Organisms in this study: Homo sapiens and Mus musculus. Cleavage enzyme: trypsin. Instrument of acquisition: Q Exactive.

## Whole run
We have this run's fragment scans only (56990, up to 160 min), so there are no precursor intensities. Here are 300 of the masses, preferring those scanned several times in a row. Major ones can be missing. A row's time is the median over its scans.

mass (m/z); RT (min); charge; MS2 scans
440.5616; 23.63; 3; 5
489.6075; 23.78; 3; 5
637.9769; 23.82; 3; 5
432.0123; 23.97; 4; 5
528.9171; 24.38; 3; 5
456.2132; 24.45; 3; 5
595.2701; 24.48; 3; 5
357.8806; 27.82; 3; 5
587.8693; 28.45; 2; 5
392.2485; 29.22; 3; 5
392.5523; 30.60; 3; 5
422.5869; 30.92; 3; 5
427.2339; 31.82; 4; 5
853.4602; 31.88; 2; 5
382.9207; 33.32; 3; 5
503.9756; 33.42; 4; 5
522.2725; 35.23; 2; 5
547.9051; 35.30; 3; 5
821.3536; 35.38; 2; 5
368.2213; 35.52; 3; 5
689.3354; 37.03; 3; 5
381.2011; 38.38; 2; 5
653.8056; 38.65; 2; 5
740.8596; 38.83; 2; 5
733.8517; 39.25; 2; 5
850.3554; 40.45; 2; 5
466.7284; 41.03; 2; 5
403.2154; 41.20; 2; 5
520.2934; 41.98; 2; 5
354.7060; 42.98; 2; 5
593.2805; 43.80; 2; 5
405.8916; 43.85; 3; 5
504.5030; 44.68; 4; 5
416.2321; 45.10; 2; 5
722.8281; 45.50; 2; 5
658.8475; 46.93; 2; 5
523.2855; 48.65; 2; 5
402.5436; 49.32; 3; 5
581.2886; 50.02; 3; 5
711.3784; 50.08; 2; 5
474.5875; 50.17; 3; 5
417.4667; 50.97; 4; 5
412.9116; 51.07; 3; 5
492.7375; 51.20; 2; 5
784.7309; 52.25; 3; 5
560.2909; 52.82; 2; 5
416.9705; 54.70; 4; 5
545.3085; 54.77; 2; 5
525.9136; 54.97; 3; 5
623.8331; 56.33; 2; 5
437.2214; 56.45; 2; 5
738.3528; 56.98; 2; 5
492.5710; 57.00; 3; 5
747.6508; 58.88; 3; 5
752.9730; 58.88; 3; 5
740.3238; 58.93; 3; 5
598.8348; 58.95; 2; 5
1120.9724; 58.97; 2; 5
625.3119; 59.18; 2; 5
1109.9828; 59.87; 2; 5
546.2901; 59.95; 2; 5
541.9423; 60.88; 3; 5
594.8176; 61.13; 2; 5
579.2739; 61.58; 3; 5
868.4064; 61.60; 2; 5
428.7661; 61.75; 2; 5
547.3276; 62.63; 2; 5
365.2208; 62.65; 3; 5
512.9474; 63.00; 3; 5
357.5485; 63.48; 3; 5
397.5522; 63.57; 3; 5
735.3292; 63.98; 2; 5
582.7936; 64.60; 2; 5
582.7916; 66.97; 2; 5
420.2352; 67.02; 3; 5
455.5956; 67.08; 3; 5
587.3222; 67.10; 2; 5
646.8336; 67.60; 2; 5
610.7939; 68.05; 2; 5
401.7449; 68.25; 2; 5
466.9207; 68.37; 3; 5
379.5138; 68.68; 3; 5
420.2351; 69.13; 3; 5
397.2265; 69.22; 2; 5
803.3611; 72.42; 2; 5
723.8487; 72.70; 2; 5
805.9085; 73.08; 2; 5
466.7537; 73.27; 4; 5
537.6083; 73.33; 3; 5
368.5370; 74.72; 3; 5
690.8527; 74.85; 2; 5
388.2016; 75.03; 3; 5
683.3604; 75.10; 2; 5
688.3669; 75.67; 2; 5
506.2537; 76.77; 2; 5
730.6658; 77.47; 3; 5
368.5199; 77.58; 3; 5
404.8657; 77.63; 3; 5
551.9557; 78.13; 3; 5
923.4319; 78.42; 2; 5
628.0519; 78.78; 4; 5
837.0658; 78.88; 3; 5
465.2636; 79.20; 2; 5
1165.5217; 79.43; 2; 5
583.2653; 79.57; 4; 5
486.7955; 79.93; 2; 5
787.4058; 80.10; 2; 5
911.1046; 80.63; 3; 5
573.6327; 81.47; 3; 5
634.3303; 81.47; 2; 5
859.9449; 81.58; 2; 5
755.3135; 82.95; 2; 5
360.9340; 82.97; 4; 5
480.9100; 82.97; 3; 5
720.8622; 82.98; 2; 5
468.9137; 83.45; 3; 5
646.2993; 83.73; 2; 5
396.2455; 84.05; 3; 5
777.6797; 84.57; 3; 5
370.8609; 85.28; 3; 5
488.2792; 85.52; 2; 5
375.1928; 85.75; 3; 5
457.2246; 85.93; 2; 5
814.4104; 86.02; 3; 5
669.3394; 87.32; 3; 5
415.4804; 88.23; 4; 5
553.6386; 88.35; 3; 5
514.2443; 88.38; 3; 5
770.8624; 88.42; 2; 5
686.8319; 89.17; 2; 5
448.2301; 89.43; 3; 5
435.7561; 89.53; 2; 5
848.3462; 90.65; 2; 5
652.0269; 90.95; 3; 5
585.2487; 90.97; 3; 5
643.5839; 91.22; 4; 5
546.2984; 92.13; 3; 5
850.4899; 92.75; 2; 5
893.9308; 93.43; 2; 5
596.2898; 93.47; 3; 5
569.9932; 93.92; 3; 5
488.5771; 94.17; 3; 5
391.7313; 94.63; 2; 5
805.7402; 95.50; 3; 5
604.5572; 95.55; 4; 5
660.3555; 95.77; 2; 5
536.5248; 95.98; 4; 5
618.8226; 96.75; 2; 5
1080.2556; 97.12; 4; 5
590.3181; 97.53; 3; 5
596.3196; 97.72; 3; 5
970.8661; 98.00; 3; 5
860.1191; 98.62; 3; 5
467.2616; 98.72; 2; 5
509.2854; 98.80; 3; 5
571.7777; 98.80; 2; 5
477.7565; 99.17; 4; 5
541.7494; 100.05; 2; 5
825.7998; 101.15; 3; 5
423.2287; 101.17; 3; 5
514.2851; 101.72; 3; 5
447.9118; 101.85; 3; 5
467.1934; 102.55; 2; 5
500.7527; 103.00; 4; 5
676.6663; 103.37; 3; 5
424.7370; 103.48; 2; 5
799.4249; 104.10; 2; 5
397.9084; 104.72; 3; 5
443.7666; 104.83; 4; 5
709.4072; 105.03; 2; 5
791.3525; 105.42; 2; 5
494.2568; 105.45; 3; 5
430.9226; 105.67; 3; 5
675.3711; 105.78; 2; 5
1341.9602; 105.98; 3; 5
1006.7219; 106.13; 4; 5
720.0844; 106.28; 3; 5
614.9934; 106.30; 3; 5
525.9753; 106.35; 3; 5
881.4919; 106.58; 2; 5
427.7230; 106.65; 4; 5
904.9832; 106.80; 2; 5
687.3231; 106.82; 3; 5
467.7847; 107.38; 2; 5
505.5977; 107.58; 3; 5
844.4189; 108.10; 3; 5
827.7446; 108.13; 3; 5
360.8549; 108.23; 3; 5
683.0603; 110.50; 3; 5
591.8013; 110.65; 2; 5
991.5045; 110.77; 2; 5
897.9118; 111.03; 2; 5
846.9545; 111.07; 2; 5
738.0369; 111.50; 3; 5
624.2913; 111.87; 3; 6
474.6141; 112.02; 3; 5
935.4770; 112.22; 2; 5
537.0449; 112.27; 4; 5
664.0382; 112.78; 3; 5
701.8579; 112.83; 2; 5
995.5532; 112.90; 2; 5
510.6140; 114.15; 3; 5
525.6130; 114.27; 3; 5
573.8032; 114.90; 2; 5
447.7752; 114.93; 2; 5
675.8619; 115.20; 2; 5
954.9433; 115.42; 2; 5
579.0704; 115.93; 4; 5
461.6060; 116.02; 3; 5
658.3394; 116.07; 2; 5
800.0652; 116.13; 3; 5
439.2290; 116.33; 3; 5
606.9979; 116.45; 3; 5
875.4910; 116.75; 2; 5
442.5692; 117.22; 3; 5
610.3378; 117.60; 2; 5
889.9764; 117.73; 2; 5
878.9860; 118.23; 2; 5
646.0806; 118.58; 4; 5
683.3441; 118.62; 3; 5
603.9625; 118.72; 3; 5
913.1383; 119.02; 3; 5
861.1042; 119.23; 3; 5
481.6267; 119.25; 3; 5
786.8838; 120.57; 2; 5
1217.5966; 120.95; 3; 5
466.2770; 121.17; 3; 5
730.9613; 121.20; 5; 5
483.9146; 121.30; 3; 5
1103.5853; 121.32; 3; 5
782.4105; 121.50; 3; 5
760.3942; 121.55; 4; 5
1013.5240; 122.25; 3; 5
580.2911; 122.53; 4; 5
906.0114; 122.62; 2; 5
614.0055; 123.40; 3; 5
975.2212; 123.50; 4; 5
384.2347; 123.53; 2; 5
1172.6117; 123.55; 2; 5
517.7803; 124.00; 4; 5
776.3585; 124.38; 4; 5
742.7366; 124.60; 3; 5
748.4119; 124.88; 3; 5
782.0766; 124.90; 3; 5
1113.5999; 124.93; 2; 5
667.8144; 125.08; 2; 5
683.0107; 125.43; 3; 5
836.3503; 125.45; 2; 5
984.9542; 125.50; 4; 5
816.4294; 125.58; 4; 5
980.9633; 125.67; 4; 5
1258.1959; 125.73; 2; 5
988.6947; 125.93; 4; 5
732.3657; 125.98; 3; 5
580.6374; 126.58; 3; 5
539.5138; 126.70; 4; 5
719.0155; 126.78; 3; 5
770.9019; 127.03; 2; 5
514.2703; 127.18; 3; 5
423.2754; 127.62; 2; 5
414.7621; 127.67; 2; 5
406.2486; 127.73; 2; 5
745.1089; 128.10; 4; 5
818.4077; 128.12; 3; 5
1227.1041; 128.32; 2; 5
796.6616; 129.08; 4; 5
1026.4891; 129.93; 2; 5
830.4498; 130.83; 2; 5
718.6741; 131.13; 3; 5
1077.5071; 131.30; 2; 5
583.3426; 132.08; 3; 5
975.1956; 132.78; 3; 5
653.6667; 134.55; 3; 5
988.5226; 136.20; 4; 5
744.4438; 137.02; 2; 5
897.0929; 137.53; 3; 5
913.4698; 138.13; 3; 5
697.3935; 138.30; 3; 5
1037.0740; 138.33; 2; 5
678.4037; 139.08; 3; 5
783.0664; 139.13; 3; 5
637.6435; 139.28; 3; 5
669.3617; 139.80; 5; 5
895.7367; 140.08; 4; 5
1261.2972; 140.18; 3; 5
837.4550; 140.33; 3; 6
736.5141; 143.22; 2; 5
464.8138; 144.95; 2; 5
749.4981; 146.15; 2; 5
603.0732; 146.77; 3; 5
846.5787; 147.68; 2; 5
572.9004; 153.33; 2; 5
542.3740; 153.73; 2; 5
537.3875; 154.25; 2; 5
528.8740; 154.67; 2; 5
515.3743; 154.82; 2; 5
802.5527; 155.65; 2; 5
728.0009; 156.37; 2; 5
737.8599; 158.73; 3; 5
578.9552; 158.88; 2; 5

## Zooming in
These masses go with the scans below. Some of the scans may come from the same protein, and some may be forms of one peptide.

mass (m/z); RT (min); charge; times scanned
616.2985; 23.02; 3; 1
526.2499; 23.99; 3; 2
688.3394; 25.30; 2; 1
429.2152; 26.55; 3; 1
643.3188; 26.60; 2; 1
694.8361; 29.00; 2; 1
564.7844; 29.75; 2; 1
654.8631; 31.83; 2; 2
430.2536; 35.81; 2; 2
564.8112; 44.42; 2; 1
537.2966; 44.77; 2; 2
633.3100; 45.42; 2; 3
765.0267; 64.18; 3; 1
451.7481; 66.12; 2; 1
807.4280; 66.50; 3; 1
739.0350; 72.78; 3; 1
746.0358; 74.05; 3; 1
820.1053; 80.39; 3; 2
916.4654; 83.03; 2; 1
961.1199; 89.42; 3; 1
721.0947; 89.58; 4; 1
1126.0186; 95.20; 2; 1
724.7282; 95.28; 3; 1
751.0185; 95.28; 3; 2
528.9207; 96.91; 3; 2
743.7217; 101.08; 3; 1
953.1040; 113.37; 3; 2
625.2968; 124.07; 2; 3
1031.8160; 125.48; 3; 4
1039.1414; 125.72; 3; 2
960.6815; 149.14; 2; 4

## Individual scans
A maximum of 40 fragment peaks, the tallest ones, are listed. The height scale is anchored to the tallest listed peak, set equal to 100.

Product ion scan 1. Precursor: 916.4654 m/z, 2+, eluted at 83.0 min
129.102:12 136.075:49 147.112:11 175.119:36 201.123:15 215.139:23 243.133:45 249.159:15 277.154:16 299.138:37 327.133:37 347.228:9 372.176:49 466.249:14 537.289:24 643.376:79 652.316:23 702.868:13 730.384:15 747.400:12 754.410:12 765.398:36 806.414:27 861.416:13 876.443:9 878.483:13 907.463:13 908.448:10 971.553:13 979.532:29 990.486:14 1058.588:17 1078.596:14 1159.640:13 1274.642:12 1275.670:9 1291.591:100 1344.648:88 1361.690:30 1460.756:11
Leading candidate: IEEVSDTSSLQPQASLK
Chance of being right: 99%
Source protein: RNA polymerase II-associated protein 3 (RPAP3, Q9H6T3)
What each peak is:
| m/z | ion |
|---|---|
| 129.102 | y1-H2O+ |
| 147.112 | y1+ |
| 201.123 | int(SL) |
| 215.139 | a2+ |
| 243.133 | b2+ |
| 347.228 | y3+ |
| 372.176 | b3+ |
| 643.376 | y6+ |
| 754.410 | y7-NH3+ |
| 907.463 | precursor-H2O++ |
| 971.553 | y9+ |
| 1058.588 | y10+ |
| 1159.640 | y11+ |
| 1361.690 | y13+ |
| 1460.756 | y14+ |

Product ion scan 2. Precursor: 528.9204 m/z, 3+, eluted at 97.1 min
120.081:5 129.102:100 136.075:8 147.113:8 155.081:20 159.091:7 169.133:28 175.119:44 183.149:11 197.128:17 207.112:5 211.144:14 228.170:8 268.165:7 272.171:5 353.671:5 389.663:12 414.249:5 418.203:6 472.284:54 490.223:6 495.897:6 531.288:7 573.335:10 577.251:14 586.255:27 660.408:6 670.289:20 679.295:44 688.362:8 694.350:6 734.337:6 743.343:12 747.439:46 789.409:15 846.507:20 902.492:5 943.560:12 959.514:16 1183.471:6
Leading candidate: none found

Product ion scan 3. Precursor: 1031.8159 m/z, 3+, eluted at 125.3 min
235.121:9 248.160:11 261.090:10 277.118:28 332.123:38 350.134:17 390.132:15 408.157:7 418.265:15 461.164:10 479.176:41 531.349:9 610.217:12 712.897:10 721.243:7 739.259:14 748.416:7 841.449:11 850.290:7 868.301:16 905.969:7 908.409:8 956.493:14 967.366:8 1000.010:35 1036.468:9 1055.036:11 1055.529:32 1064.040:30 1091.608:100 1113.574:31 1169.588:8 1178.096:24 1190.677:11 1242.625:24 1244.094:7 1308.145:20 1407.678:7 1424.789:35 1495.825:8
Leading candidate: DSFEMEEVQSTEGEAPHVPATYQLGLTK
Chance of being right: 99%
Source protein: Protein ITPRID2 (ITPRID2, P28290)
What each peak is:
| m/z | ion |
|---|---|
| 235.121 | int(PH) |
| 248.160 | y2+ |
| 261.090 | int(EM) |
| 277.118 | int(FE) |
| 332.123 | b3-H2O+ |
| 350.134 | b3+ |
| 390.132 | int(EME) |
| 408.157 | int(FEM) |
| 418.265 | y4+ |
| 461.164 | b4-H2O+ |
| 479.176 | b4+ |
| 531.349 | y5+ |
| 610.217 | b5+ |
| 712.897 | y13++ |
| 721.243 | b6-H2O+ |
| 739.259 | b6+ |
| 748.416 | y14++ |
| 841.449 | y16++ |
| 850.290 | b7-H2O+ |
| 868.301 | b7+ |
| 905.969 | y17++ |
| 956.493 | y18++ |
| 967.366 | b8+ |
| 1000.010 | y19++ |
| 1055.036 | y20-H2O++ |
| 1055.529 | y20-NH3++ |
| 1064.040 | y20++ |
| 1091.608 | y10+ |
| 1113.574 | y21++ |
| 1169.588 | y22-NH3++ |
| 1178.096 | y22++ |
| 1190.677 | y11+ |
| 1242.625 | y23++ |
| 1308.145 | y24++ |
| 1424.789 | y13+ |
| 1495.825 | y14+ |

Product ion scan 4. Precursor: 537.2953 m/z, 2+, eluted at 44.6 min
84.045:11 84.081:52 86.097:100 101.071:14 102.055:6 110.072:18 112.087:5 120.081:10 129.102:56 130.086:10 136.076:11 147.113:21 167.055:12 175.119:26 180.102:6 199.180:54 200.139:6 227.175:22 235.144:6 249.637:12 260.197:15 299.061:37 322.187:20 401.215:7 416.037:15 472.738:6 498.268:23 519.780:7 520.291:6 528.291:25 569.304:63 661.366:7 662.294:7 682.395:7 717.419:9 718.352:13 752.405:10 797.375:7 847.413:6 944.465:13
Leading candidate: QDLVKDDIK
Chance of being right: 80%
Alternatives: another sequence or form (prob. 20%)
Source protein: Pyruvate dehydrogenase protein X component, mitochondrial (PDHX, O00330), if the peptide is right
What each peak is:
| m/z | ion |
|---|---|
| 84.045 | imm. Q-NH3 |
| 84.081 | imm. K-NH3 |
| 86.097 | imm. L/I |
| 101.071 | a1+ |
| 129.102 | y1-H2O+ |
| 130.086 | y1-NH3+ |
| 147.113 | y1+ |
| 260.197 | y2+ |
| 528.291 | precursor-H2O++ |
| 717.419 | y6+ |
| 797.375 | b7-NH3+ |

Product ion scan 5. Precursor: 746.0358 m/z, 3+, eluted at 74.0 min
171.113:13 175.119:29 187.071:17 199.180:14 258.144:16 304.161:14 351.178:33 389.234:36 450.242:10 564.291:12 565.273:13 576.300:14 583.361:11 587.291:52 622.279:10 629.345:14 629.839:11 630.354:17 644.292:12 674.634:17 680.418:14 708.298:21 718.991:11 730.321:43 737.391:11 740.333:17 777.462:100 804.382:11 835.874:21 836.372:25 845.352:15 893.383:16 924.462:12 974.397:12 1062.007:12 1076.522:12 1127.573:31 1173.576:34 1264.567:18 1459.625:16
Leading candidate: IGSMSSVTSNKETDPPPPLTR with a sodium ion in place of a proton (+21.982 Da); the site is not settled
Chance of being right: 40%
Alternatives: another sequence or form (prob. 60%)
Source protein: Protein ITPRID2 (ITPRID2, P28290), if the peptide is right
What each peak is:
| m/z | ion |
|---|---|
| 171.113 | b2+ |
| 175.119 | y1+ |
| 258.144 | b3+ |
| 389.234 | y7++ |
| 583.361 | y5+ |
| 622.279 | b12++ |
| 730.321 | b14++ |
| 777.462 | y7+ |
| 924.462 | y17++ |
| 1062.007 | y20++ |
| 1459.625 | b14+ |

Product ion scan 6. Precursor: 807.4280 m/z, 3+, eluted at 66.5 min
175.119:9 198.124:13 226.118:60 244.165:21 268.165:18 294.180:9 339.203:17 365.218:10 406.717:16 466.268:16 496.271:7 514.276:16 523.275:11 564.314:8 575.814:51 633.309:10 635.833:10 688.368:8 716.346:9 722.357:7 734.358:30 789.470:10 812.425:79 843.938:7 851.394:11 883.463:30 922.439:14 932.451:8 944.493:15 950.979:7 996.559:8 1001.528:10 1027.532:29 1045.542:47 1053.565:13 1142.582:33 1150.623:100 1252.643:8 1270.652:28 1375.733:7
Leading candidate: APQAGAHTPLTPQPGLAPQQQSPK
Chance of being right: 90%
Source protein: Granule associated Rac and RHOG effector protein 1 (GARRE1, O15063)
What each peak is:
| m/z | ion |
|---|---|
| 198.124 | int(PQ-CO) |
| 226.118 | int(PQ) |
| 244.165 | y2+ |
| 268.165 | int(PGL) |
| 339.203 | int(PGLA) |
| 406.717 | y7++ |
| 523.275 | b11++ |
| 564.314 | int(PQPGLA) |
| 575.814 | y11++ |
| 633.309 | b7+ |
| 635.833 | b13++ |
| 688.368 | y13++ |
| 716.346 | b8-H2O+ |
| 734.358 | b8+ |
| 812.425 | y7+ |
| 883.463 | y8+ |
| 944.493 | b10+ |
| 1027.532 | b11-H2O+ |
| 1045.542 | b11+ |
| 1053.565 | y10+ |
| 1150.623 | y11+ |
| 1252.643 | b13-H2O+ |
| 1270.652 | b13+ |
| 1375.733 | y13+ |

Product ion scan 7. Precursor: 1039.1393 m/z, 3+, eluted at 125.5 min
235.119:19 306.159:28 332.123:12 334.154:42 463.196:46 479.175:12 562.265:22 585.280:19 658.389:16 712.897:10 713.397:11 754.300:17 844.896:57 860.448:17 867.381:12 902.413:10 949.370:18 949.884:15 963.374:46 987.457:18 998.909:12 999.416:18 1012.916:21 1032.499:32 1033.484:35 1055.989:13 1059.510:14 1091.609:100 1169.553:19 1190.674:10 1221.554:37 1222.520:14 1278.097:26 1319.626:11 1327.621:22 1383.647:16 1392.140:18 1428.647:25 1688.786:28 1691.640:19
Leading candidate: DSFEMEEVQSTEGEAPHVPATYQLGLTK with a sodium ion in place of a proton (+21.982 Da) (unlocalised)
Chance of being right: 40%
Alternatives: another sequence or form (prob. 60%)
Source protein: Protein ITPRID2 (ITPRID2, P28290), if the peptide is right
What each peak is:
| m/z | ion |
|---|---|
| 332.123 | b3-H2O+ |
| 479.175 | b4+ |
| 712.897 | y13++ |
| 713.397 | y13++ iso1 |
| 963.374 | b17++ |
| 1012.916 | b18++ |
| 1091.609 | y10+ |
| 1190.674 | y11+ |
| 1383.647 | y25++ |
| 1691.640 | b15+ |

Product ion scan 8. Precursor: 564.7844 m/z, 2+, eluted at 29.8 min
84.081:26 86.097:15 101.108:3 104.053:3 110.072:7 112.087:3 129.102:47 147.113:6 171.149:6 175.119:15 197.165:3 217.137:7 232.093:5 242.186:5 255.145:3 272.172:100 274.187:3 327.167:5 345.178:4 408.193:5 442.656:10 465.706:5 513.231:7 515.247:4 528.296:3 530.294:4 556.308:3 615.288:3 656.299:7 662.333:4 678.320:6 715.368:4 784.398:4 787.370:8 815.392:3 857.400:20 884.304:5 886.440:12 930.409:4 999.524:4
Leading candidate: SGSLKGPDDPR
Chance of being right: 99%
Source protein: Protein bicaudal D homolog 1 (BICD1, Q96G01)
What each peak is:
| m/z | ion |
|---|---|
| 84.081 | imm. K-NH3 |
| 86.097 | imm. L/I |
| 101.108 | imm. K |
| 112.087 | imm. R-NH3 |
| 175.119 | y1+ |
| 232.093 | b3+ |
| 242.186 | int(LK) |
| 255.145 | y2-NH3+ |
| 272.172 | y2+ |
| 327.167 | b4-H2O+ |
| 345.178 | b4+ |
| 530.294 | b6+ |
| 656.299 | y6+ |
| 784.398 | y7+ |
| 857.400 | b9+ |

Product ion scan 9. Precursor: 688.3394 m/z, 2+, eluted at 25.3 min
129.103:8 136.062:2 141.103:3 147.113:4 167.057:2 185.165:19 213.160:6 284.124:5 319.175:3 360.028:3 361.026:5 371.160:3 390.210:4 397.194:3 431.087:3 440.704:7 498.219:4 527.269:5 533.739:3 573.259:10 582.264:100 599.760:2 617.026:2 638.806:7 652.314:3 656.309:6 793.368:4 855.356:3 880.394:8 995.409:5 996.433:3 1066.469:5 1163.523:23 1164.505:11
Leading candidate: VLPADSHEHASGR
Chance of being right: 99%
Source protein: Patatin-like phospholipase domain-containing protein 2 (PNPLA2, Q96AD5)
What each peak is:
| m/z | ion |
|---|---|
| 185.165 | a2+ |
| 213.160 | b2+ |
| 284.124 | int(PAD) |
| 319.175 | y3+ |
| 390.210 | y4+ |
| 397.194 | y7++ |
| 440.704 | y8++ |
| 498.219 | y9++ |
| 527.269 | y5+ |
| 533.739 | y10++ |
| 573.259 | y11-H2O++ |
| 582.264 | y11++ |
| 638.806 | y12++ |
| 656.309 | y6+ |
| 793.368 | y7+ |
| 880.394 | y8+ |
| 1066.469 | y10+ |
| 1163.523 | y11+ |

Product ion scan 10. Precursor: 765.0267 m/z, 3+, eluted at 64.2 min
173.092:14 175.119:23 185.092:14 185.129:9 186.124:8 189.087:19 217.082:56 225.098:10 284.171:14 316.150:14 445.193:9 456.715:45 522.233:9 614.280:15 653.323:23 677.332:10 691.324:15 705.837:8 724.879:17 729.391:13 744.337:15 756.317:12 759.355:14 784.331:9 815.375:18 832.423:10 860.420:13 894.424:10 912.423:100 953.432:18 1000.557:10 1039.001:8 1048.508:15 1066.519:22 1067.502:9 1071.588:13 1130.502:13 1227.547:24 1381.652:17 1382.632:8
Leading candidate: SEVEEGHGKLPSMPAAEEMHK
Chance of being right: 99%
Source protein: Protein ITPRID2 (ITPRID2, P28290)
What each peak is:
| m/z | ion |
|---|---|
| 185.092 | int(PS) |
| 186.124 | int(GK) |
| 189.087 | a2+ |
| 217.082 | b2+ |
| 284.171 | y2+ |
| 316.150 | b3+ |
| 445.193 | b4+ |
| 456.715 | y8++ |
| 522.233 | y9++ |
| 614.280 | y11++ |
| 691.324 | b13++ |
| 744.337 | y6+ |
| 759.355 | precursor-NH3+++ |
| 815.375 | y7+ |
| 860.420 | y16++ |
| 894.424 | y8-H2O+ |
| 912.423 | y8+ |
| 953.432 | b9+ |
| 1039.001 | y19++ |
| 1048.508 | b10-H2O+ |
| 1066.519 | b10+ |
| 1130.502 | y10+ |
| 1227.547 | y11+ |
| 1381.652 | b13+ |

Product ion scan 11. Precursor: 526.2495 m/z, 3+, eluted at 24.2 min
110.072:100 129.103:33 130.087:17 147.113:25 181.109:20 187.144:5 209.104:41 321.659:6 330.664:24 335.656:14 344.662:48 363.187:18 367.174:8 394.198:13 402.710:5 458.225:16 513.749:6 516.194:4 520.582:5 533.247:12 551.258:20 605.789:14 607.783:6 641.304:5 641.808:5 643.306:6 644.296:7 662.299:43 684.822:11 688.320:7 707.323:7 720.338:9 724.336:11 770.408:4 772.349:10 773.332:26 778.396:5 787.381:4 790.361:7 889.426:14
Leading candidate: HASAPSHVQPSDSEK
Chance of being right: 99%
Source protein: TBC1 domain family member 4 (TBC1D4, O60343)
What each peak is:
| m/z | ion |
|---|---|
| 110.072 | imm. H |
| 129.103 | y1-H2O+ |
| 130.087 | y1-NH3+ |
| 147.113 | y1+ |
| 181.109 | a2+ |
| 209.104 | b2+ |
| 335.656 | b7-H2O++ |
| 344.662 | b7++ |
| 363.187 | y3+ |
| 367.174 | b4+ |
| 394.198 | b8++ |
| 458.225 | b9++ |
| 513.749 | y9++ |
| 516.194 | int(PSDSE) |
| 520.582 | precursor-NH3+++ |
| 533.247 | b6-H2O+ |
| 551.258 | b6+ |
| 605.789 | y11++ |
| 607.783 | b12++ |
| 641.304 | y12++ |
| 641.808 | y12++ iso1 |
| 644.296 | y6-H2O+ |
| 662.299 | y6+ |
| 684.822 | y13++ |
| 688.320 | b7+ |
| 720.338 | y14++ |
| 772.349 | y7-H2O+ |
| 773.332 | y7-NH3+ |
| 787.381 | b8+ |
| 790.361 | y7+ |
| 889.426 | y8+ |

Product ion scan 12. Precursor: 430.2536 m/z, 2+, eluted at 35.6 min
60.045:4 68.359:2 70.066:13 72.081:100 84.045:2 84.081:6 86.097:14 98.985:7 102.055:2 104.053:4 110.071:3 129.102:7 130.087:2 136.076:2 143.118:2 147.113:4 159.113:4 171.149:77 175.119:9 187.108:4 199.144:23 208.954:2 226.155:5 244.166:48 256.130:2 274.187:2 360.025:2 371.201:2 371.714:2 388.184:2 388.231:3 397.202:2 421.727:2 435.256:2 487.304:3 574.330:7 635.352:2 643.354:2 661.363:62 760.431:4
Leading candidate: VVSSVNVR
Chance of being right: 99%
Source protein: Protein ITPRID2 (ITPRID2, P28290)
What each peak is:
| m/z | ion |
|---|---|
| 60.045 | imm. S |
| 72.081 | imm. V |
| 159.113 | int(VS-CO) |
| 171.149 | a2+ |
| 175.119 | y1+ |
| 187.108 | int(VS) |
| 199.144 | b2+ |
| 274.187 | y2+ |
| 371.201 | y3-NH3+ |
| 371.714 | y7-H2O++ |
| 388.184 | int(SSVN) |
| 388.231 | y3+ |
| 487.304 | y4+ |
| 574.330 | y5+ |
| 643.354 | y6-H2O+ |
| 661.363 | y6+ |
| 760.431 | y7+ |

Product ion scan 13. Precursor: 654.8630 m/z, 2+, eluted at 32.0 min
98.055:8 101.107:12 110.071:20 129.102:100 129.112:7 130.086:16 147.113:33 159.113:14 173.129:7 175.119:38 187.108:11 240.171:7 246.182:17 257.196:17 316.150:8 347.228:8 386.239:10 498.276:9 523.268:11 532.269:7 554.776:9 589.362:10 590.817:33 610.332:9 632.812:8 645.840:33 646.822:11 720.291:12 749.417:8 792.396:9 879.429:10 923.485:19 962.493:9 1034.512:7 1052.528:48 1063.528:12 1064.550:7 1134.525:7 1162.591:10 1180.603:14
Leading candidate: KKESSSMLATVK
Chance of being right: 99%
Source protein: Protein ITPRID2 (ITPRID2, P28290)
What each peak is:
| m/z | ion |
|---|---|
| 101.107 | a1+ |
| 129.102 | y1-H2O+ |
| 130.086 | y1-NH3+ |
| 147.113 | y1+ |
| 240.171 | b2-NH3+ |
| 246.182 | y2+ |
| 257.196 | b2+ |
| 347.228 | y3+ |
| 386.239 | b3+ |
| 523.268 | b10-H2O++ |
| 532.269 | b10++ |
| 590.817 | y11++ |
| 749.417 | y7+ |
| 923.485 | y9+ |
| 962.493 | b9+ |
| 1034.512 | y10-H2O+ |
| 1052.528 | y10+ |
| 1063.528 | b10+ |
| 1162.591 | b11+ |
| 1180.603 | y11+ |

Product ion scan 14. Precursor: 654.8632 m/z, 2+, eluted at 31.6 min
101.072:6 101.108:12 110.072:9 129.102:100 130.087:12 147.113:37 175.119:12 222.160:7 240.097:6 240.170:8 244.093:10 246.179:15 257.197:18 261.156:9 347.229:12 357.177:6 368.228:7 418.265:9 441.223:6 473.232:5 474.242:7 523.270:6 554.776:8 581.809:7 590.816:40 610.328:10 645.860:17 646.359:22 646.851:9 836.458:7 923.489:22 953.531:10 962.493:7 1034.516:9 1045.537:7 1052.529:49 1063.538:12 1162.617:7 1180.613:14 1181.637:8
Same precursor as scan 13 and at about the same time. The peaks in common include scan 13's b11+, y1+, y2+, y3+, y9+, y10+, y11+ and y11++.
Leading candidate: KKESSSMLATVK
Chance of being right: 99%
Source protein: Protein ITPRID2 (ITPRID2, P28290)
What each peak is:
| m/z | ion |
|---|---|
| 101.108 | a1+ |
| 129.102 | y1-H2O+ |
| 130.087 | y1-NH3+ |
| 147.113 | y1+ |
| 240.170 | b2-NH3+ |
| 246.179 | y2+ |
| 257.197 | b2+ |
| 347.229 | y3+ |
| 368.228 | b3-H2O+ |
| 418.265 | y4+ |
| 473.232 | b9-NH3++ |
| 523.270 | b10-H2O++ |
| 581.809 | b11++ |
| 590.816 | y11++ |
| 645.860 | precursor-H2O++ |
| 646.359 | precursor-NH3++ |
| 836.458 | y8+ |
| 923.489 | y9+ |
| 962.493 | b9+ |
| 1034.516 | y10-H2O+ |
| 1045.537 | b10-H2O+ |
| 1052.529 | y10+ |
| 1063.538 | b10+ |
| 1162.617 | b11+ |
| 1180.613 | y11+ |

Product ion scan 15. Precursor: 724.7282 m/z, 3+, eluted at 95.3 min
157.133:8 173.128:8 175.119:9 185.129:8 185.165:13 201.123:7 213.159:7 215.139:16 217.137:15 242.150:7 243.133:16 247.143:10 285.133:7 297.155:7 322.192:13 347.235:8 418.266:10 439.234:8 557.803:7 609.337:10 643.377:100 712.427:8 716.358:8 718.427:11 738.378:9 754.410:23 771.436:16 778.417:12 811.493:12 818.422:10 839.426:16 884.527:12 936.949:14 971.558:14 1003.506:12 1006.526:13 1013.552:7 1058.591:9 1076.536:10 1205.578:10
Against scan 1, this peptide measures about 340.25 Da heavier. Shared peaks include that scan's y3+, y6+, y9+ and y10+. Moved by the same mass: that scan's b3+ to 712.427 (b6+ here).
Leading candidate: VLKIEEVSDTSSLQPQASLK
Chance of being right: 99%
Source protein: RNA polymerase II-associated protein 3 (RPAP3, Q9H6T3)
What each peak is:
| m/z | ion |
|---|---|
| 185.165 | a2+ |
| 201.123 | y4-NH3++ |
| 213.159 | b2+ |
| 215.139 | int(IE-CO) |
| 242.150 | int(LQ) |
| 243.133 | int(IE) |
| 297.155 | int(PQA) |
| 322.192 | y6++ |
| 347.235 | y3+ |
| 418.266 | y4+ |
| 557.803 | b10++ |
| 643.377 | y6+ |
| 712.427 | b6+ |
| 754.410 | y7-NH3+ |
| 771.436 | y7+ |
| 811.493 | b7+ |
| 884.527 | y8+ |
| 971.558 | y9+ |
| 1013.552 | b9+ |
| 1058.591 | y10+ |

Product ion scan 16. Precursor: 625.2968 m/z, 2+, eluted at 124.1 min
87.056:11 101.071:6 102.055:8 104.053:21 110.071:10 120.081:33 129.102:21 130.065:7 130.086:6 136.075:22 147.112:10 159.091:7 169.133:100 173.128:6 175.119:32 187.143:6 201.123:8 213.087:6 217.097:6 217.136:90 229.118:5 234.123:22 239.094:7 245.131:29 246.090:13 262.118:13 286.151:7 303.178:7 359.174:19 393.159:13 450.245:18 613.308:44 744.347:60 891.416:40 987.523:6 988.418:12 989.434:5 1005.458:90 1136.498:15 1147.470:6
Leading candidate: LMNFMYFQR
Chance of being right: 99%
Source protein: Cytoplasmic FMR1-interacting protein 1 (CYFIP1, Q7L576)
What each peak is:
| m/z | ion |
|---|---|
| 87.056 | imm. N |
| 101.071 | imm. Q |
| 104.053 | imm. M |
| 120.081 | imm. F |
| 136.075 | imm. Y |
| 175.119 | y1+ |
| 217.136 | a2+ |
| 234.123 | int(NF-CO) |
| 245.131 | b2+ |
| 246.090 | int(MN) |
| 262.118 | int(NF) |
| 286.151 | y2-NH3+ |
| 303.178 | y2+ |
| 359.174 | b3+ |
| 393.159 | int(MNF) |
| 450.245 | y3+ |
| 613.308 | y4+ |
| 744.347 | y5+ |
| 891.416 | y6+ |
| 1005.458 | y7+ |
| 1136.498 | y8+ |

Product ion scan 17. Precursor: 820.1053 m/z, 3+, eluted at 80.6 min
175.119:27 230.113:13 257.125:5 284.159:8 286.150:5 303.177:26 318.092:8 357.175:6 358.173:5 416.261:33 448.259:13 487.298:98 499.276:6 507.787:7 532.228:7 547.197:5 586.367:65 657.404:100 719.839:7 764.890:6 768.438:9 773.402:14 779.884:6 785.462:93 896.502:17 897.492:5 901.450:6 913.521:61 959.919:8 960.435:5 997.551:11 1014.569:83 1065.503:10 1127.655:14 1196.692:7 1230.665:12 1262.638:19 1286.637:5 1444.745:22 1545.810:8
Leading candidate: no reliable match

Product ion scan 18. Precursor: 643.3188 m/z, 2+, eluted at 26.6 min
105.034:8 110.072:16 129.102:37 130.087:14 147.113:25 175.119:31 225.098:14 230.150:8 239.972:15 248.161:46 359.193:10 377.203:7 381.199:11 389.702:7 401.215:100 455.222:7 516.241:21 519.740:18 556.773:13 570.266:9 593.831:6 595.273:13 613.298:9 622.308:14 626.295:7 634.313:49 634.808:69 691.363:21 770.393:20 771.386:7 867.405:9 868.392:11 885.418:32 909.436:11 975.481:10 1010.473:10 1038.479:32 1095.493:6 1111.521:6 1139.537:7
Leading candidate: SHRNPVSMETK
Chance of being right: 99%
Source protein: Little elongation complex subunit 2 (ICE2, Q659A1)
What each peak is:
| m/z | ion |
|---|---|
| 110.072 | imm. H |
| 129.102 | y1-H2O+ |
| 130.087 | y1-NH3+ |
| 147.113 | y1+ |
| 225.098 | b2+ |
| 230.150 | y2-H2O+ |
| 248.161 | y2+ |
| 359.193 | y3-H2O+ |
| 377.203 | y3+ |
| 381.199 | b3+ |
| 389.702 | b7++ |
| 455.222 | b8++ |
| 519.740 | b9++ |
| 570.266 | b10++ |
| 595.273 | y5+ |
| 634.313 | precursor-H2O++ |
| 634.808 | precursor-NH3++ |
| 691.363 | b6+ |
| 909.436 | b8+ |
| 1038.479 | b9+ |

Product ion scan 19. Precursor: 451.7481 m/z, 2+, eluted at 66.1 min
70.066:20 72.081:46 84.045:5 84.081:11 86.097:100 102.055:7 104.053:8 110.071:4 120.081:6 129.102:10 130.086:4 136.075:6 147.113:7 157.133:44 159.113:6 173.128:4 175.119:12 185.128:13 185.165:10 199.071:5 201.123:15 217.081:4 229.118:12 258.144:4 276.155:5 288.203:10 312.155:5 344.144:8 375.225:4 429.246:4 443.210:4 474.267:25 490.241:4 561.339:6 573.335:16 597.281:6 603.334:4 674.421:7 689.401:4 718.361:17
Leading candidate: ESIVGEIR
Chance of being right: 75%
Alternatives: another sequence or form (prob. 25%)
Source protein: Protein ITPRID2 (ITPRID2, P28290), if the peptide is right
What each peak is:
| m/z | ion |
|---|---|
| 72.081 | imm. V |
| 84.045 | imm. E-H2O |
| 86.097 | imm. L/I |
| 102.055 | a1+ |
| 173.128 | int(SI-CO) |
| 175.119 | y1+ |
| 199.071 | b2-H2O+ |
| 201.123 | int(SI) |
| 217.081 | b2+ |
| 288.203 | y2+ |
| 312.155 | b3-H2O+ |
| 474.267 | y4+ |
| 573.335 | y5+ |

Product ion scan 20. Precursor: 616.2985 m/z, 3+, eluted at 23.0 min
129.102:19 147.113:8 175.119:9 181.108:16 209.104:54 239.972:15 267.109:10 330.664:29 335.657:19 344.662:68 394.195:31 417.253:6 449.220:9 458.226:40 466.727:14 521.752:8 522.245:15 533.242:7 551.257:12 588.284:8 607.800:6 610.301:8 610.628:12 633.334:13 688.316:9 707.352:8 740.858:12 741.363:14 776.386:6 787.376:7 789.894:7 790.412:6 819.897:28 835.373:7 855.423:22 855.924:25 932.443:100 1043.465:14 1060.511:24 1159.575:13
Compared with scan 11, the neutral mass is about 270.15 Da heavier. Recurring here: that scan's b2+, b6+, b7+, b7++, b8+, b8++ and b9++. Moved by the same mass: scan 11's y1+ to 417.253 (y3+ here), y3+ to 633.334 (y5+ here), y6+ to 932.443 (y8+ here), y7+ to 1060.511 (y9+ here), y8+ to 1159.575 (y10+ here).
Leading candidate: HASAPSHVQPSDSEKNR
Chance of being right: 99%
Source protein: TBC1 domain family member 4 (TBC1D4, O60343)
What each peak is:
| m/z | ion |
|---|---|
| 175.119 | y1+ |
| 181.108 | a2+ |
| 209.104 | b2+ |
| 335.657 | b7-H2O++ |
| 344.662 | b7++ |
| 394.195 | b8++ |
| 417.253 | y3+ |
| 449.220 | b9-H2O++ |
| 458.226 | b9++ |
| 466.727 | y8++ |
| 521.752 | y9-H2O++ |
| 522.245 | y9-NH3++ |
| 533.242 | b6-H2O+ |
| 551.257 | b6+ |
| 610.301 | precursor-H2O+++ |
| 610.628 | precursor-NH3+++ |
| 633.334 | y5+ |
| 688.316 | b7+ |
| 740.858 | y13++ |
| 741.363 | y13++ iso1 |
| 776.386 | y14++ |
| 787.376 | b8+ |
| 819.897 | y15++ |
| 855.423 | y16++ |
| 855.924 | y16++ iso1 |
| 932.443 | y8+ |
| 1043.465 | y9-NH3+ |
| 1060.511 | y9+ |
| 1159.575 | y10+ |

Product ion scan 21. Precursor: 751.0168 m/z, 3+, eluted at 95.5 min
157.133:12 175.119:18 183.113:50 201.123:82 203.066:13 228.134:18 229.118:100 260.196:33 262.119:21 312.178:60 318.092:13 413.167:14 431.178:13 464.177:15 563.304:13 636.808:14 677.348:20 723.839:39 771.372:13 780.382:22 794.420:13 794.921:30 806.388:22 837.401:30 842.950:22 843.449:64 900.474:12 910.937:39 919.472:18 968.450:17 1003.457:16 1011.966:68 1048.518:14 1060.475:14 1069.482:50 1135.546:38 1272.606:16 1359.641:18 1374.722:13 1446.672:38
Leading candidate: LDSDFNISSHSELENSSELK
Chance of being right: 99%
Source protein: Protein ITPRID2 (ITPRID2, P28290)
What each peak is:
| m/z | ion |
|---|---|
| 201.123 | a2+ |
| 203.066 | int(DS) |
| 228.134 | int(NI) |
| 229.118 | b2+ |
| 260.196 | y2+ |
| 262.119 | int(FN) |
| 318.092 | int(DSD) |
| 413.167 | b4-H2O+ |
| 431.178 | b4+ |
| 464.177 | int(SDFN) |
| 563.304 | y5+ |
| 636.808 | y11++ |
| 677.348 | y6+ |
| 723.839 | y13++ |
| 771.372 | y14-H2O++ |
| 780.382 | y14++ |
| 806.388 | y7+ |
| 837.401 | y15++ |
| 910.937 | y16++ |
| 919.472 | y8+ |
| 968.450 | y17++ |
| 1003.457 | y18-NH3++ |
| 1011.966 | y18++ |
| 1048.518 | y9+ |
| 1060.475 | y19-H2O++ |
| 1069.482 | y19++ |
| 1135.546 | y10+ |
| 1272.606 | y11+ |
| 1359.641 | y12+ |
| 1446.672 | y13+ |

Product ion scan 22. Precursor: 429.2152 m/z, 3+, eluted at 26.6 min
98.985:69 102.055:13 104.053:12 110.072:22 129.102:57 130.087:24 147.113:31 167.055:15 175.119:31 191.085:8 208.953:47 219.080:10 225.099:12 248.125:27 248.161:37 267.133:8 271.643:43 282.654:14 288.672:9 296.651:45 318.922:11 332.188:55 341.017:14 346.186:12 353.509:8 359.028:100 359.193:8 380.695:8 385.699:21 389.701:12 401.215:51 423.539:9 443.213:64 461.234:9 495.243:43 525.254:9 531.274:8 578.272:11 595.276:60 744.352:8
Same neutral mass as scan 18, at another charge and at about the same time. Recurring here: scan 18's b2+, b7++, y1+, y2+ and y5+.
Leading candidate: SHRNPVSMETK
Chance of being right: 99%
Source protein: Little elongation complex subunit 2 (ICE2, Q659A1)
What each peak is:
| m/z | ion |
|---|---|
| 102.055 | imm. E |
| 104.053 | imm. M |
| 110.072 | imm. H |
| 129.102 | y1-H2O+ |
| 130.087 | y1-NH3+ |
| 147.113 | y1+ |
| 225.099 | b2+ |
| 248.125 | b4++ |
| 248.161 | y2+ |
| 296.651 | b5++ |
| 346.186 | b6++ |
| 359.193 | y3-H2O+ |
| 380.695 | b7-H2O++ |
| 389.701 | b7++ |
| 423.539 | precursor-NH3+++ |
| 495.243 | b4+ |
| 531.274 | y9++ |
| 595.276 | y5+ |

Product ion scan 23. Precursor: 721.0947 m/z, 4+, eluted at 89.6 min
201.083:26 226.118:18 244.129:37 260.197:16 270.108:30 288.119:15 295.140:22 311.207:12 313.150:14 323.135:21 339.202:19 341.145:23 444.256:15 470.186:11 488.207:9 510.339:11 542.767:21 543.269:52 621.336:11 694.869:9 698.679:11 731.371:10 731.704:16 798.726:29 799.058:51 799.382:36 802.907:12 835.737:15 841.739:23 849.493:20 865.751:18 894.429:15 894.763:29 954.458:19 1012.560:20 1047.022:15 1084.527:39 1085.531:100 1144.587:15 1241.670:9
Leading candidate: EASAESDVGKSSESEFTQYTTHHILK
Chance of being right: 99%
Source protein: Protein ITPRID2 (ITPRID2, P28290)
What each peak is:
| m/z | ion |
|---|---|
| 260.197 | y2+ |
| 270.108 | b3-H2O+ |
| 288.119 | b3+ |
| 341.145 | b4-H2O+ |
| 470.186 | b5-H2O+ |
| 510.339 | y4+ |
| 621.336 | y10++ |
| 694.869 | y11++ |
| 731.371 | y19+++ |
| 731.704 | y19+++ iso1 |
| 798.726 | y21+++ |
| 799.058 | y21+++ iso1 |
| 802.907 | y13++ |
| 841.739 | y22+++ |
| 849.493 | y7+ |
| 894.429 | y24+++ |
| 894.763 | y24+++ iso1 |
| 954.458 | y16++ |
| 1012.560 | y8+ |
| 1047.022 | y18++ |
| 1241.670 | y10+ |

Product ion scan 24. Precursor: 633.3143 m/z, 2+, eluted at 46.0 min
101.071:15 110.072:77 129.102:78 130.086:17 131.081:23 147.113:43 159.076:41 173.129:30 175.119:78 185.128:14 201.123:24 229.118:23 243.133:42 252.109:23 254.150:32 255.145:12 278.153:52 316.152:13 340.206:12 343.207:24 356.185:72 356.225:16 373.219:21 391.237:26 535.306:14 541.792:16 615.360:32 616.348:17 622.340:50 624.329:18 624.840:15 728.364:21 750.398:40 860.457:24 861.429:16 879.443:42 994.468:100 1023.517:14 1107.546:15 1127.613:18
Leading candidate: ASLDEQSSSTLK
Chance of being right: 99%
Source protein: Protein ITPRID2 (ITPRID2, P28290)
What each peak is:
| m/z | ion |
|---|---|
| 101.071 | imm. Q |
| 129.102 | y1-H2O+ |
| 130.086 | y1-NH3+ |
| 131.081 | a2+ |
| 147.113 | y1+ |
| 159.076 | b2+ |
| 254.150 | b3-H2O+ |
| 316.152 | int(SLD) |
| 535.306 | y5+ |
| 622.340 | y6+ |
| 750.398 | y7+ |
| 861.429 | y8-H2O+ |
| 879.443 | y8+ |
| 994.468 | y9+ |
| 1107.546 | y10+ |

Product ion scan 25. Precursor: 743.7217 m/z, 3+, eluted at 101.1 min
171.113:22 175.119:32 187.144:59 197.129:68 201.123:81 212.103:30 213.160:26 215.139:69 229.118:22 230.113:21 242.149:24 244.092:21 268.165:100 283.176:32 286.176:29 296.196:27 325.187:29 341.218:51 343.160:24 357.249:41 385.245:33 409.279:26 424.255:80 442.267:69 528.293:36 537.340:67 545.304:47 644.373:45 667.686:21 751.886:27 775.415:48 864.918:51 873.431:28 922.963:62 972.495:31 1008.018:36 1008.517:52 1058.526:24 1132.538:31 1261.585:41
Leading candidate: LTAVVQDLKENNEMVELQR
Chance of being right: 99%
Source protein: Protein bicaudal D homolog 1 (BICD1, Q96G01)
What each peak is:
| m/z | ion |
|---|---|
| 171.113 | int(AV) |
| 175.119 | y1+ |
| 187.144 | a2+ |
| 197.129 | b2-H2O+ |
| 201.123 | int(DL-CO) |
| 215.139 | b2+ |
| 229.118 | int(DL) |
| 242.149 | int(LQ) |
| 244.092 | int(QD) |
| 268.165 | b3-H2O+ |
| 286.176 | b3+ |
| 343.160 | int(VQD) |
| 357.249 | a4+ |
| 385.245 | b4+ |
| 545.304 | y4+ |
| 644.373 | y5+ |
| 751.886 | y12++ |
| 775.415 | y6+ |
| 864.918 | y14-NH3++ |
| 873.431 | y14++ |
| 922.963 | y15++ |
| 972.495 | y16++ |
| 1008.018 | y17++ |
| 1008.517 | y17++ iso1 |
| 1132.538 | y9+ |
| 1261.585 | y10+ |

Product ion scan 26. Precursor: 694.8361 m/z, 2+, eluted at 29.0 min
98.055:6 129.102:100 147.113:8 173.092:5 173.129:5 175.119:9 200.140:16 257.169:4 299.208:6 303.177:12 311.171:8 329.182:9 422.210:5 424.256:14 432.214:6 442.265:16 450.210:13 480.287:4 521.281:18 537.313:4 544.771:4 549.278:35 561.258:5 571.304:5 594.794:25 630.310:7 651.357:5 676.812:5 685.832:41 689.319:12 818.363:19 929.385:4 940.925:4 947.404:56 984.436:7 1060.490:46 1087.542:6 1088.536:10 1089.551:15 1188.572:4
Leading candidate: EAKIEEQEEQR
Chance of being right: 99%
Source protein: Eukaryotic translation initiation factor 4 gamma 3 (EIF4G3, O43432)
What each peak is:
| m/z | ion |
|---|---|
| 173.092 | a2+ |
| 175.119 | y1+ |
| 200.140 | int(AK) |
| 303.177 | y2+ |
| 311.171 | b3-H2O+ |
| 329.182 | b3+ |
| 424.256 | b4-H2O+ |
| 432.214 | y3+ |
| 442.265 | b4+ |
| 561.258 | y4+ |
| 571.304 | b5+ |
| 594.794 | y9++ |
| 630.310 | y10++ |
| 685.832 | precursor-H2O++ |
| 689.319 | y5+ |
| 818.363 | y6+ |
| 929.385 | y7-H2O+ |
| 947.404 | y7+ |
| 1060.490 | y8+ |
| 1188.572 | y9+ |

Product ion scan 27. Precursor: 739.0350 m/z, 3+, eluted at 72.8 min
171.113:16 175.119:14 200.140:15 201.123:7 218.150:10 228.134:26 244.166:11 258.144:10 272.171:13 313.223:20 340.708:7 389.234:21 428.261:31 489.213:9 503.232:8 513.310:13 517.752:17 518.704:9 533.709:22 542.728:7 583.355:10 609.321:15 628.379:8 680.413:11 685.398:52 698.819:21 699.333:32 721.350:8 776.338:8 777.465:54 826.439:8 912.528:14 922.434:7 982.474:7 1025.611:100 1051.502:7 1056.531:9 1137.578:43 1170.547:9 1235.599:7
Leading candidate: IGSMSSVTSN(+0.98)KETDPPPPLTR
Chance of being right: 55%
Alternatives: another sequence or form (prob. 45%)
Source protein: Protein ITPRID2 (ITPRID2, P28290), if the peptide is right
What each peak is:
| m/z | ion |
|---|---|
| 171.113 | b2+ |
| 175.119 | y1+ |
| 258.144 | b3+ |
| 340.708 | y6++ |
| 389.234 | y7++ |
| 583.355 | y5+ |
| 680.413 | y6+ |
| 777.465 | y7+ |
| 1051.502 | y20++ |

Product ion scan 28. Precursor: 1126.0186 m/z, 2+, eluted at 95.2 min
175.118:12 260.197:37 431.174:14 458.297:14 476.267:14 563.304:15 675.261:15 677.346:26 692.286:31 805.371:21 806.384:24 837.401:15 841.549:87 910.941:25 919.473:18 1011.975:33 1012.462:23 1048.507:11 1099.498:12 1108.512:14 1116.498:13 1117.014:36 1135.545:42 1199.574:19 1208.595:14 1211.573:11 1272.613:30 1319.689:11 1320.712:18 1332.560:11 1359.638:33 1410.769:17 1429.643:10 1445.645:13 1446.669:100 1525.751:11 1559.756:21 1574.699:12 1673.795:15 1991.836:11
Same neutral mass as scan 21, in a different charge state and at about the same time. Recurring here: scan 21's y9+, y10+, y11+, y12+, y13+, y15++, y16++ and y18++.
Leading candidate: LDSDFNISSHSELENSSELK
Chance of being right: 99%
Source protein: Protein ITPRID2 (ITPRID2, P28290)
What each peak is:
| m/z | ion |
|---|---|
| 260.197 | y2+ |
| 431.174 | b4+ |
| 476.267 | y4+ |
| 563.304 | y5+ |
| 675.261 | b6-NH3+ |
| 677.346 | y6+ |
| 692.286 | b6+ |
| 805.371 | b7+ |
| 806.384 | y7+ |
| 837.401 | y15++ |
| 910.941 | y16++ |
| 919.473 | y8+ |
| 1011.975 | y18++ |
| 1048.507 | y9+ |
| 1116.498 | b10+ |
| 1117.014 | precursor-H2O++ |
| 1135.545 | y10+ |
| 1272.613 | y11+ |
| 1332.560 | b12+ |
| 1359.638 | y12+ |
| 1429.643 | y13-NH3+ |
| 1445.645 | b13+ |
| 1446.669 | y13+ |
| 1559.756 | y14+ |
| 1574.699 | b14+ |
| 1673.795 | y15+ |
| 1991.836 | b18+ |

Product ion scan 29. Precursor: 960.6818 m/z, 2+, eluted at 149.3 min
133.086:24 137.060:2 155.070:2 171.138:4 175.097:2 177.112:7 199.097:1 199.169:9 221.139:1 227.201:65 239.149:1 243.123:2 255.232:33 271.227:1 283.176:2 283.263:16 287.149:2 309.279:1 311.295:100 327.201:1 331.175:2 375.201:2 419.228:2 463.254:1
Leading candidate: none found

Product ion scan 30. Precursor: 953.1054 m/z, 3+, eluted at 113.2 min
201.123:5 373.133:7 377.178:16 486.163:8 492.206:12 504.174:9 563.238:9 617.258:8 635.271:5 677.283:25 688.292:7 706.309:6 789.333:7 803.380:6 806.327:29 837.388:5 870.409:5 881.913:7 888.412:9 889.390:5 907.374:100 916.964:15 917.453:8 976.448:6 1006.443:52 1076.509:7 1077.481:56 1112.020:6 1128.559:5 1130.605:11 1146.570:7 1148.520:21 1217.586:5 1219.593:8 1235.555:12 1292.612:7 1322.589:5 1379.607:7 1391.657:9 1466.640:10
Leading candidate: ESSSMLATVKEEVSGSSAAVTENADSDR
Chance of being right: 99%
Source protein: Protein ITPRID2 (ITPRID2, P28290)
What each peak is:
| m/z | ion |
|---|---|
| 201.123 | int(TV) |
| 373.133 | b4-H2O+ |
| 377.178 | y3+ |
| 492.206 | y4+ |
| 504.174 | b5-H2O+ |
| 563.238 | y5+ |
| 617.258 | b6-H2O+ |
| 635.271 | b6+ |
| 677.283 | y6+ |
| 688.292 | b7-H2O+ |
| 706.309 | b7+ |
| 803.380 | b16-NH3++ |
| 806.327 | y7+ |
| 881.913 | b18-H2O++ |
| 888.412 | b9-H2O+ |
| 907.374 | y8+ |
| 976.448 | y19++ |
| 1006.443 | y9+ |
| 1076.509 | y21++ |
| 1077.481 | y10+ |
| 1112.020 | y22++ |
| 1148.520 | y11+ |
| 1235.555 | y12+ |
| 1292.612 | b12+ |
| 1322.589 | y13+ |
| 1379.607 | y14+ |
| 1391.657 | b13+ |
| 1466.640 | y15+ |

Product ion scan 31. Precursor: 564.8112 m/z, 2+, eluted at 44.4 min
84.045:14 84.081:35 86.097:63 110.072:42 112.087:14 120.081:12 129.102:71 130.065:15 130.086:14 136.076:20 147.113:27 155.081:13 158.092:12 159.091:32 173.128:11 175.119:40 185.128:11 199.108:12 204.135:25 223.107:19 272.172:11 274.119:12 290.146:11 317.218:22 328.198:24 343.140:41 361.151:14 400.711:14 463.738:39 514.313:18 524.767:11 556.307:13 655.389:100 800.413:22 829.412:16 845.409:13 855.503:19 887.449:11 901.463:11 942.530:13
Leading candidate: WSSIPASKPR
Chance of being right: 99%
Source protein: Rab-like protein 6 (RABL6, Q3YEC7)
What each peak is:
| m/z | ion |
|---|---|
| 84.081 | imm. K-NH3 |
| 86.097 | imm. L/I |
| 112.087 | imm. R-NH3 |
| 158.092 | y1-NH3+ |
| 159.091 | imm. W |
| 175.119 | y1+ |
| 272.172 | y2+ |
| 274.119 | b2+ |
| 328.198 | y6++ |
| 343.140 | b3-H2O+ |
| 361.151 | b3+ |
| 655.389 | y6+ |
| 855.503 | y8+ |
| 942.530 | y9+ |

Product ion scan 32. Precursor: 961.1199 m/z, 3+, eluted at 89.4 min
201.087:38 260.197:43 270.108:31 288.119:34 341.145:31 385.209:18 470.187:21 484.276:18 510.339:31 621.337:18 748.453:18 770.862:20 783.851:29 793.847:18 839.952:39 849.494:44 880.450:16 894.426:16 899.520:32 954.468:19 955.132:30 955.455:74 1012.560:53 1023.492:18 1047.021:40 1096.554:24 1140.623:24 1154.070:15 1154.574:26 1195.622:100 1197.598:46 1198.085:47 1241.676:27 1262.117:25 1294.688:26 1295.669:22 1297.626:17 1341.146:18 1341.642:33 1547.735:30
Same neutral mass as scan 23, at another charge and at about the same time. Shared peaks include scan 23's y4+, y7+, y8+, y10+, y10++, y16++, y18++ and y24+++.
Leading candidate: EASAESDVGKSSESEFTQYTTHHILK
Chance of being right: 99%
Source protein: Protein ITPRID2 (ITPRID2, P28290)
What each peak is:
| m/z | ion |
|---|---|
| 201.087 | b2+ |
| 260.197 | y2+ |
| 270.108 | b3-H2O+ |
| 288.119 | b3+ |
| 341.145 | b4-H2O+ |
| 470.187 | b5-H2O+ |
| 510.339 | y4+ |
| 621.337 | y10++ |
| 748.453 | y6+ |
| 849.494 | y7+ |
| 894.426 | y24+++ |
| 954.468 | y16++ |
| 955.132 | precursor-H2O+++ |
| 955.455 | precursor-NH3+++ |
| 1012.560 | y8+ |
| 1047.021 | y18++ |
| 1096.554 | y19++ |
| 1140.623 | y9+ |
| 1154.070 | y20++ |
| 1154.574 | y20++ iso1 |
| 1197.598 | y21++ |
| 1241.676 | y10+ |
| 1262.117 | y22++ |
| 1297.626 | y23++ |
| 1341.146 | y24++ |
| 1341.642 | y24++ iso1 |

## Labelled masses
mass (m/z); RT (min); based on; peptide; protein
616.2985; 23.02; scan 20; HASAPSHVQPSDSEKNR; TBC1D4
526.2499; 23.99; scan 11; HASAPSHVQPSDSEK; TBC1D4
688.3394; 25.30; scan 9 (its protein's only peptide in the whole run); VLPADSHEHASGR; PNPLA2 (rests on one peptide)
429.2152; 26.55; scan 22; SHRNPVSMETK; ICE2
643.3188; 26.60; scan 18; SHRNPVSMETK; ICE2
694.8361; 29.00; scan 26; EAKIEEQEEQR; EIF4G3
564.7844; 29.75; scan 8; SGSLKGPDDPR; BICD1
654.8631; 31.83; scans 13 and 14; KKESSSMLATVK; ITPRID2
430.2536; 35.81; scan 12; VVSSVNVR; ITPRID2
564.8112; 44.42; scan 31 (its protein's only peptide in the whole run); WSSIPASKPR; RABL6 (rests on one peptide)
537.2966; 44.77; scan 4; QDLVKDDIK (uncertain); PDHX, if the peptide is right
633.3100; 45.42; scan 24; ASLDEQSSSTLK; ITPRID2
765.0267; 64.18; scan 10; SEVEEGHGKLPSMPAAEEMHK; ITPRID2
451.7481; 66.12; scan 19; ESIVGEIR (uncertain); ITPRID2, if the peptide is right
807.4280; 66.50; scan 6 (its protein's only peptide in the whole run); APQAGAHTPLTPQPGLAPQQQSPK; GARRE1 (rests on one peptide)
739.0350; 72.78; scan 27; IGSMSSVTSN(+0.98)KETDPPPPLTR (uncertain); ITPRID2, if the peptide is right
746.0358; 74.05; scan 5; IGSMSSVTSNKETDPPPPLTR with a sodium ion in place of a proton (+21.982 Da) (unlocalised) (only a guess); ITPRID2, if the peptide is right
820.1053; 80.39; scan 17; unlabelled; -
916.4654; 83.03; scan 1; IEEVSDTSSLQPQASLK; RPAP3
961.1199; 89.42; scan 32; EASAESDVGKSSESEFTQYTTHHILK; ITPRID2
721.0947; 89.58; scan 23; EASAESDVGKSSESEFTQYTTHHILK; ITPRID2
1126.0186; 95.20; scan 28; LDSDFNISSHSELENSSELK; ITPRID2
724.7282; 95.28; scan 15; VLKIEEVSDTSSLQPQASLK; RPAP3
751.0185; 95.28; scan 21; LDSDFNISSHSELENSSELK; ITPRID2
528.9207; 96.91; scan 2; unlabelled; -
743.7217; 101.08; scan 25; LTAVVQDLKENNEMVELQR; BICD1
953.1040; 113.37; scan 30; ESSSMLATVKEEVSGSSAAVTENADSDR; ITPRID2
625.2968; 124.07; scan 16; LMNFMYFQR; CYFIP1
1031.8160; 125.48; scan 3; DSFEMEEVQSTEGEAPHVPATYQLGLTK; ITPRID2
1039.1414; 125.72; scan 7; DSFEMEEVQSTEGEAPHVPATYQLGLTK with a sodium ion in place of a proton (+21.982 Da); the site is not settled (only a guess); ITPRID2, if the peptide is right
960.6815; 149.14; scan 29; unlabelled; -

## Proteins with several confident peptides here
- Scans 1 and 15: 2 peptides of RNA polymerase II-associated protein 3 (RPAP3, Q9H6T3). These scans cover residues 496-515 of its 665 residues.
- Scans 3, 10, 12, 13, 14, 21, 23, 24, 28, 30 and 32: 8 peptides of Protein ITPRID2 (ITPRID2, P28290). These scans cover residues 91-102, 349-378, 417-436, 465-492, 639-664, 750-757 and 1192-1212 of its 1259 residues. Scans 5, 7, 19 and 27 may belong here too.
- Scans 8 and 25: 2 peptides of Protein bicaudal D homolog 1 (BICD1, Q96G01). These scans cover residues 133-151 and 546-556 of its 975 residues.
- Scans 11 and 20: 2 peptides of TBC1 domain family member 4 (TBC1D4, O60343). These scans cover residues 339-355 of its 1298 residues.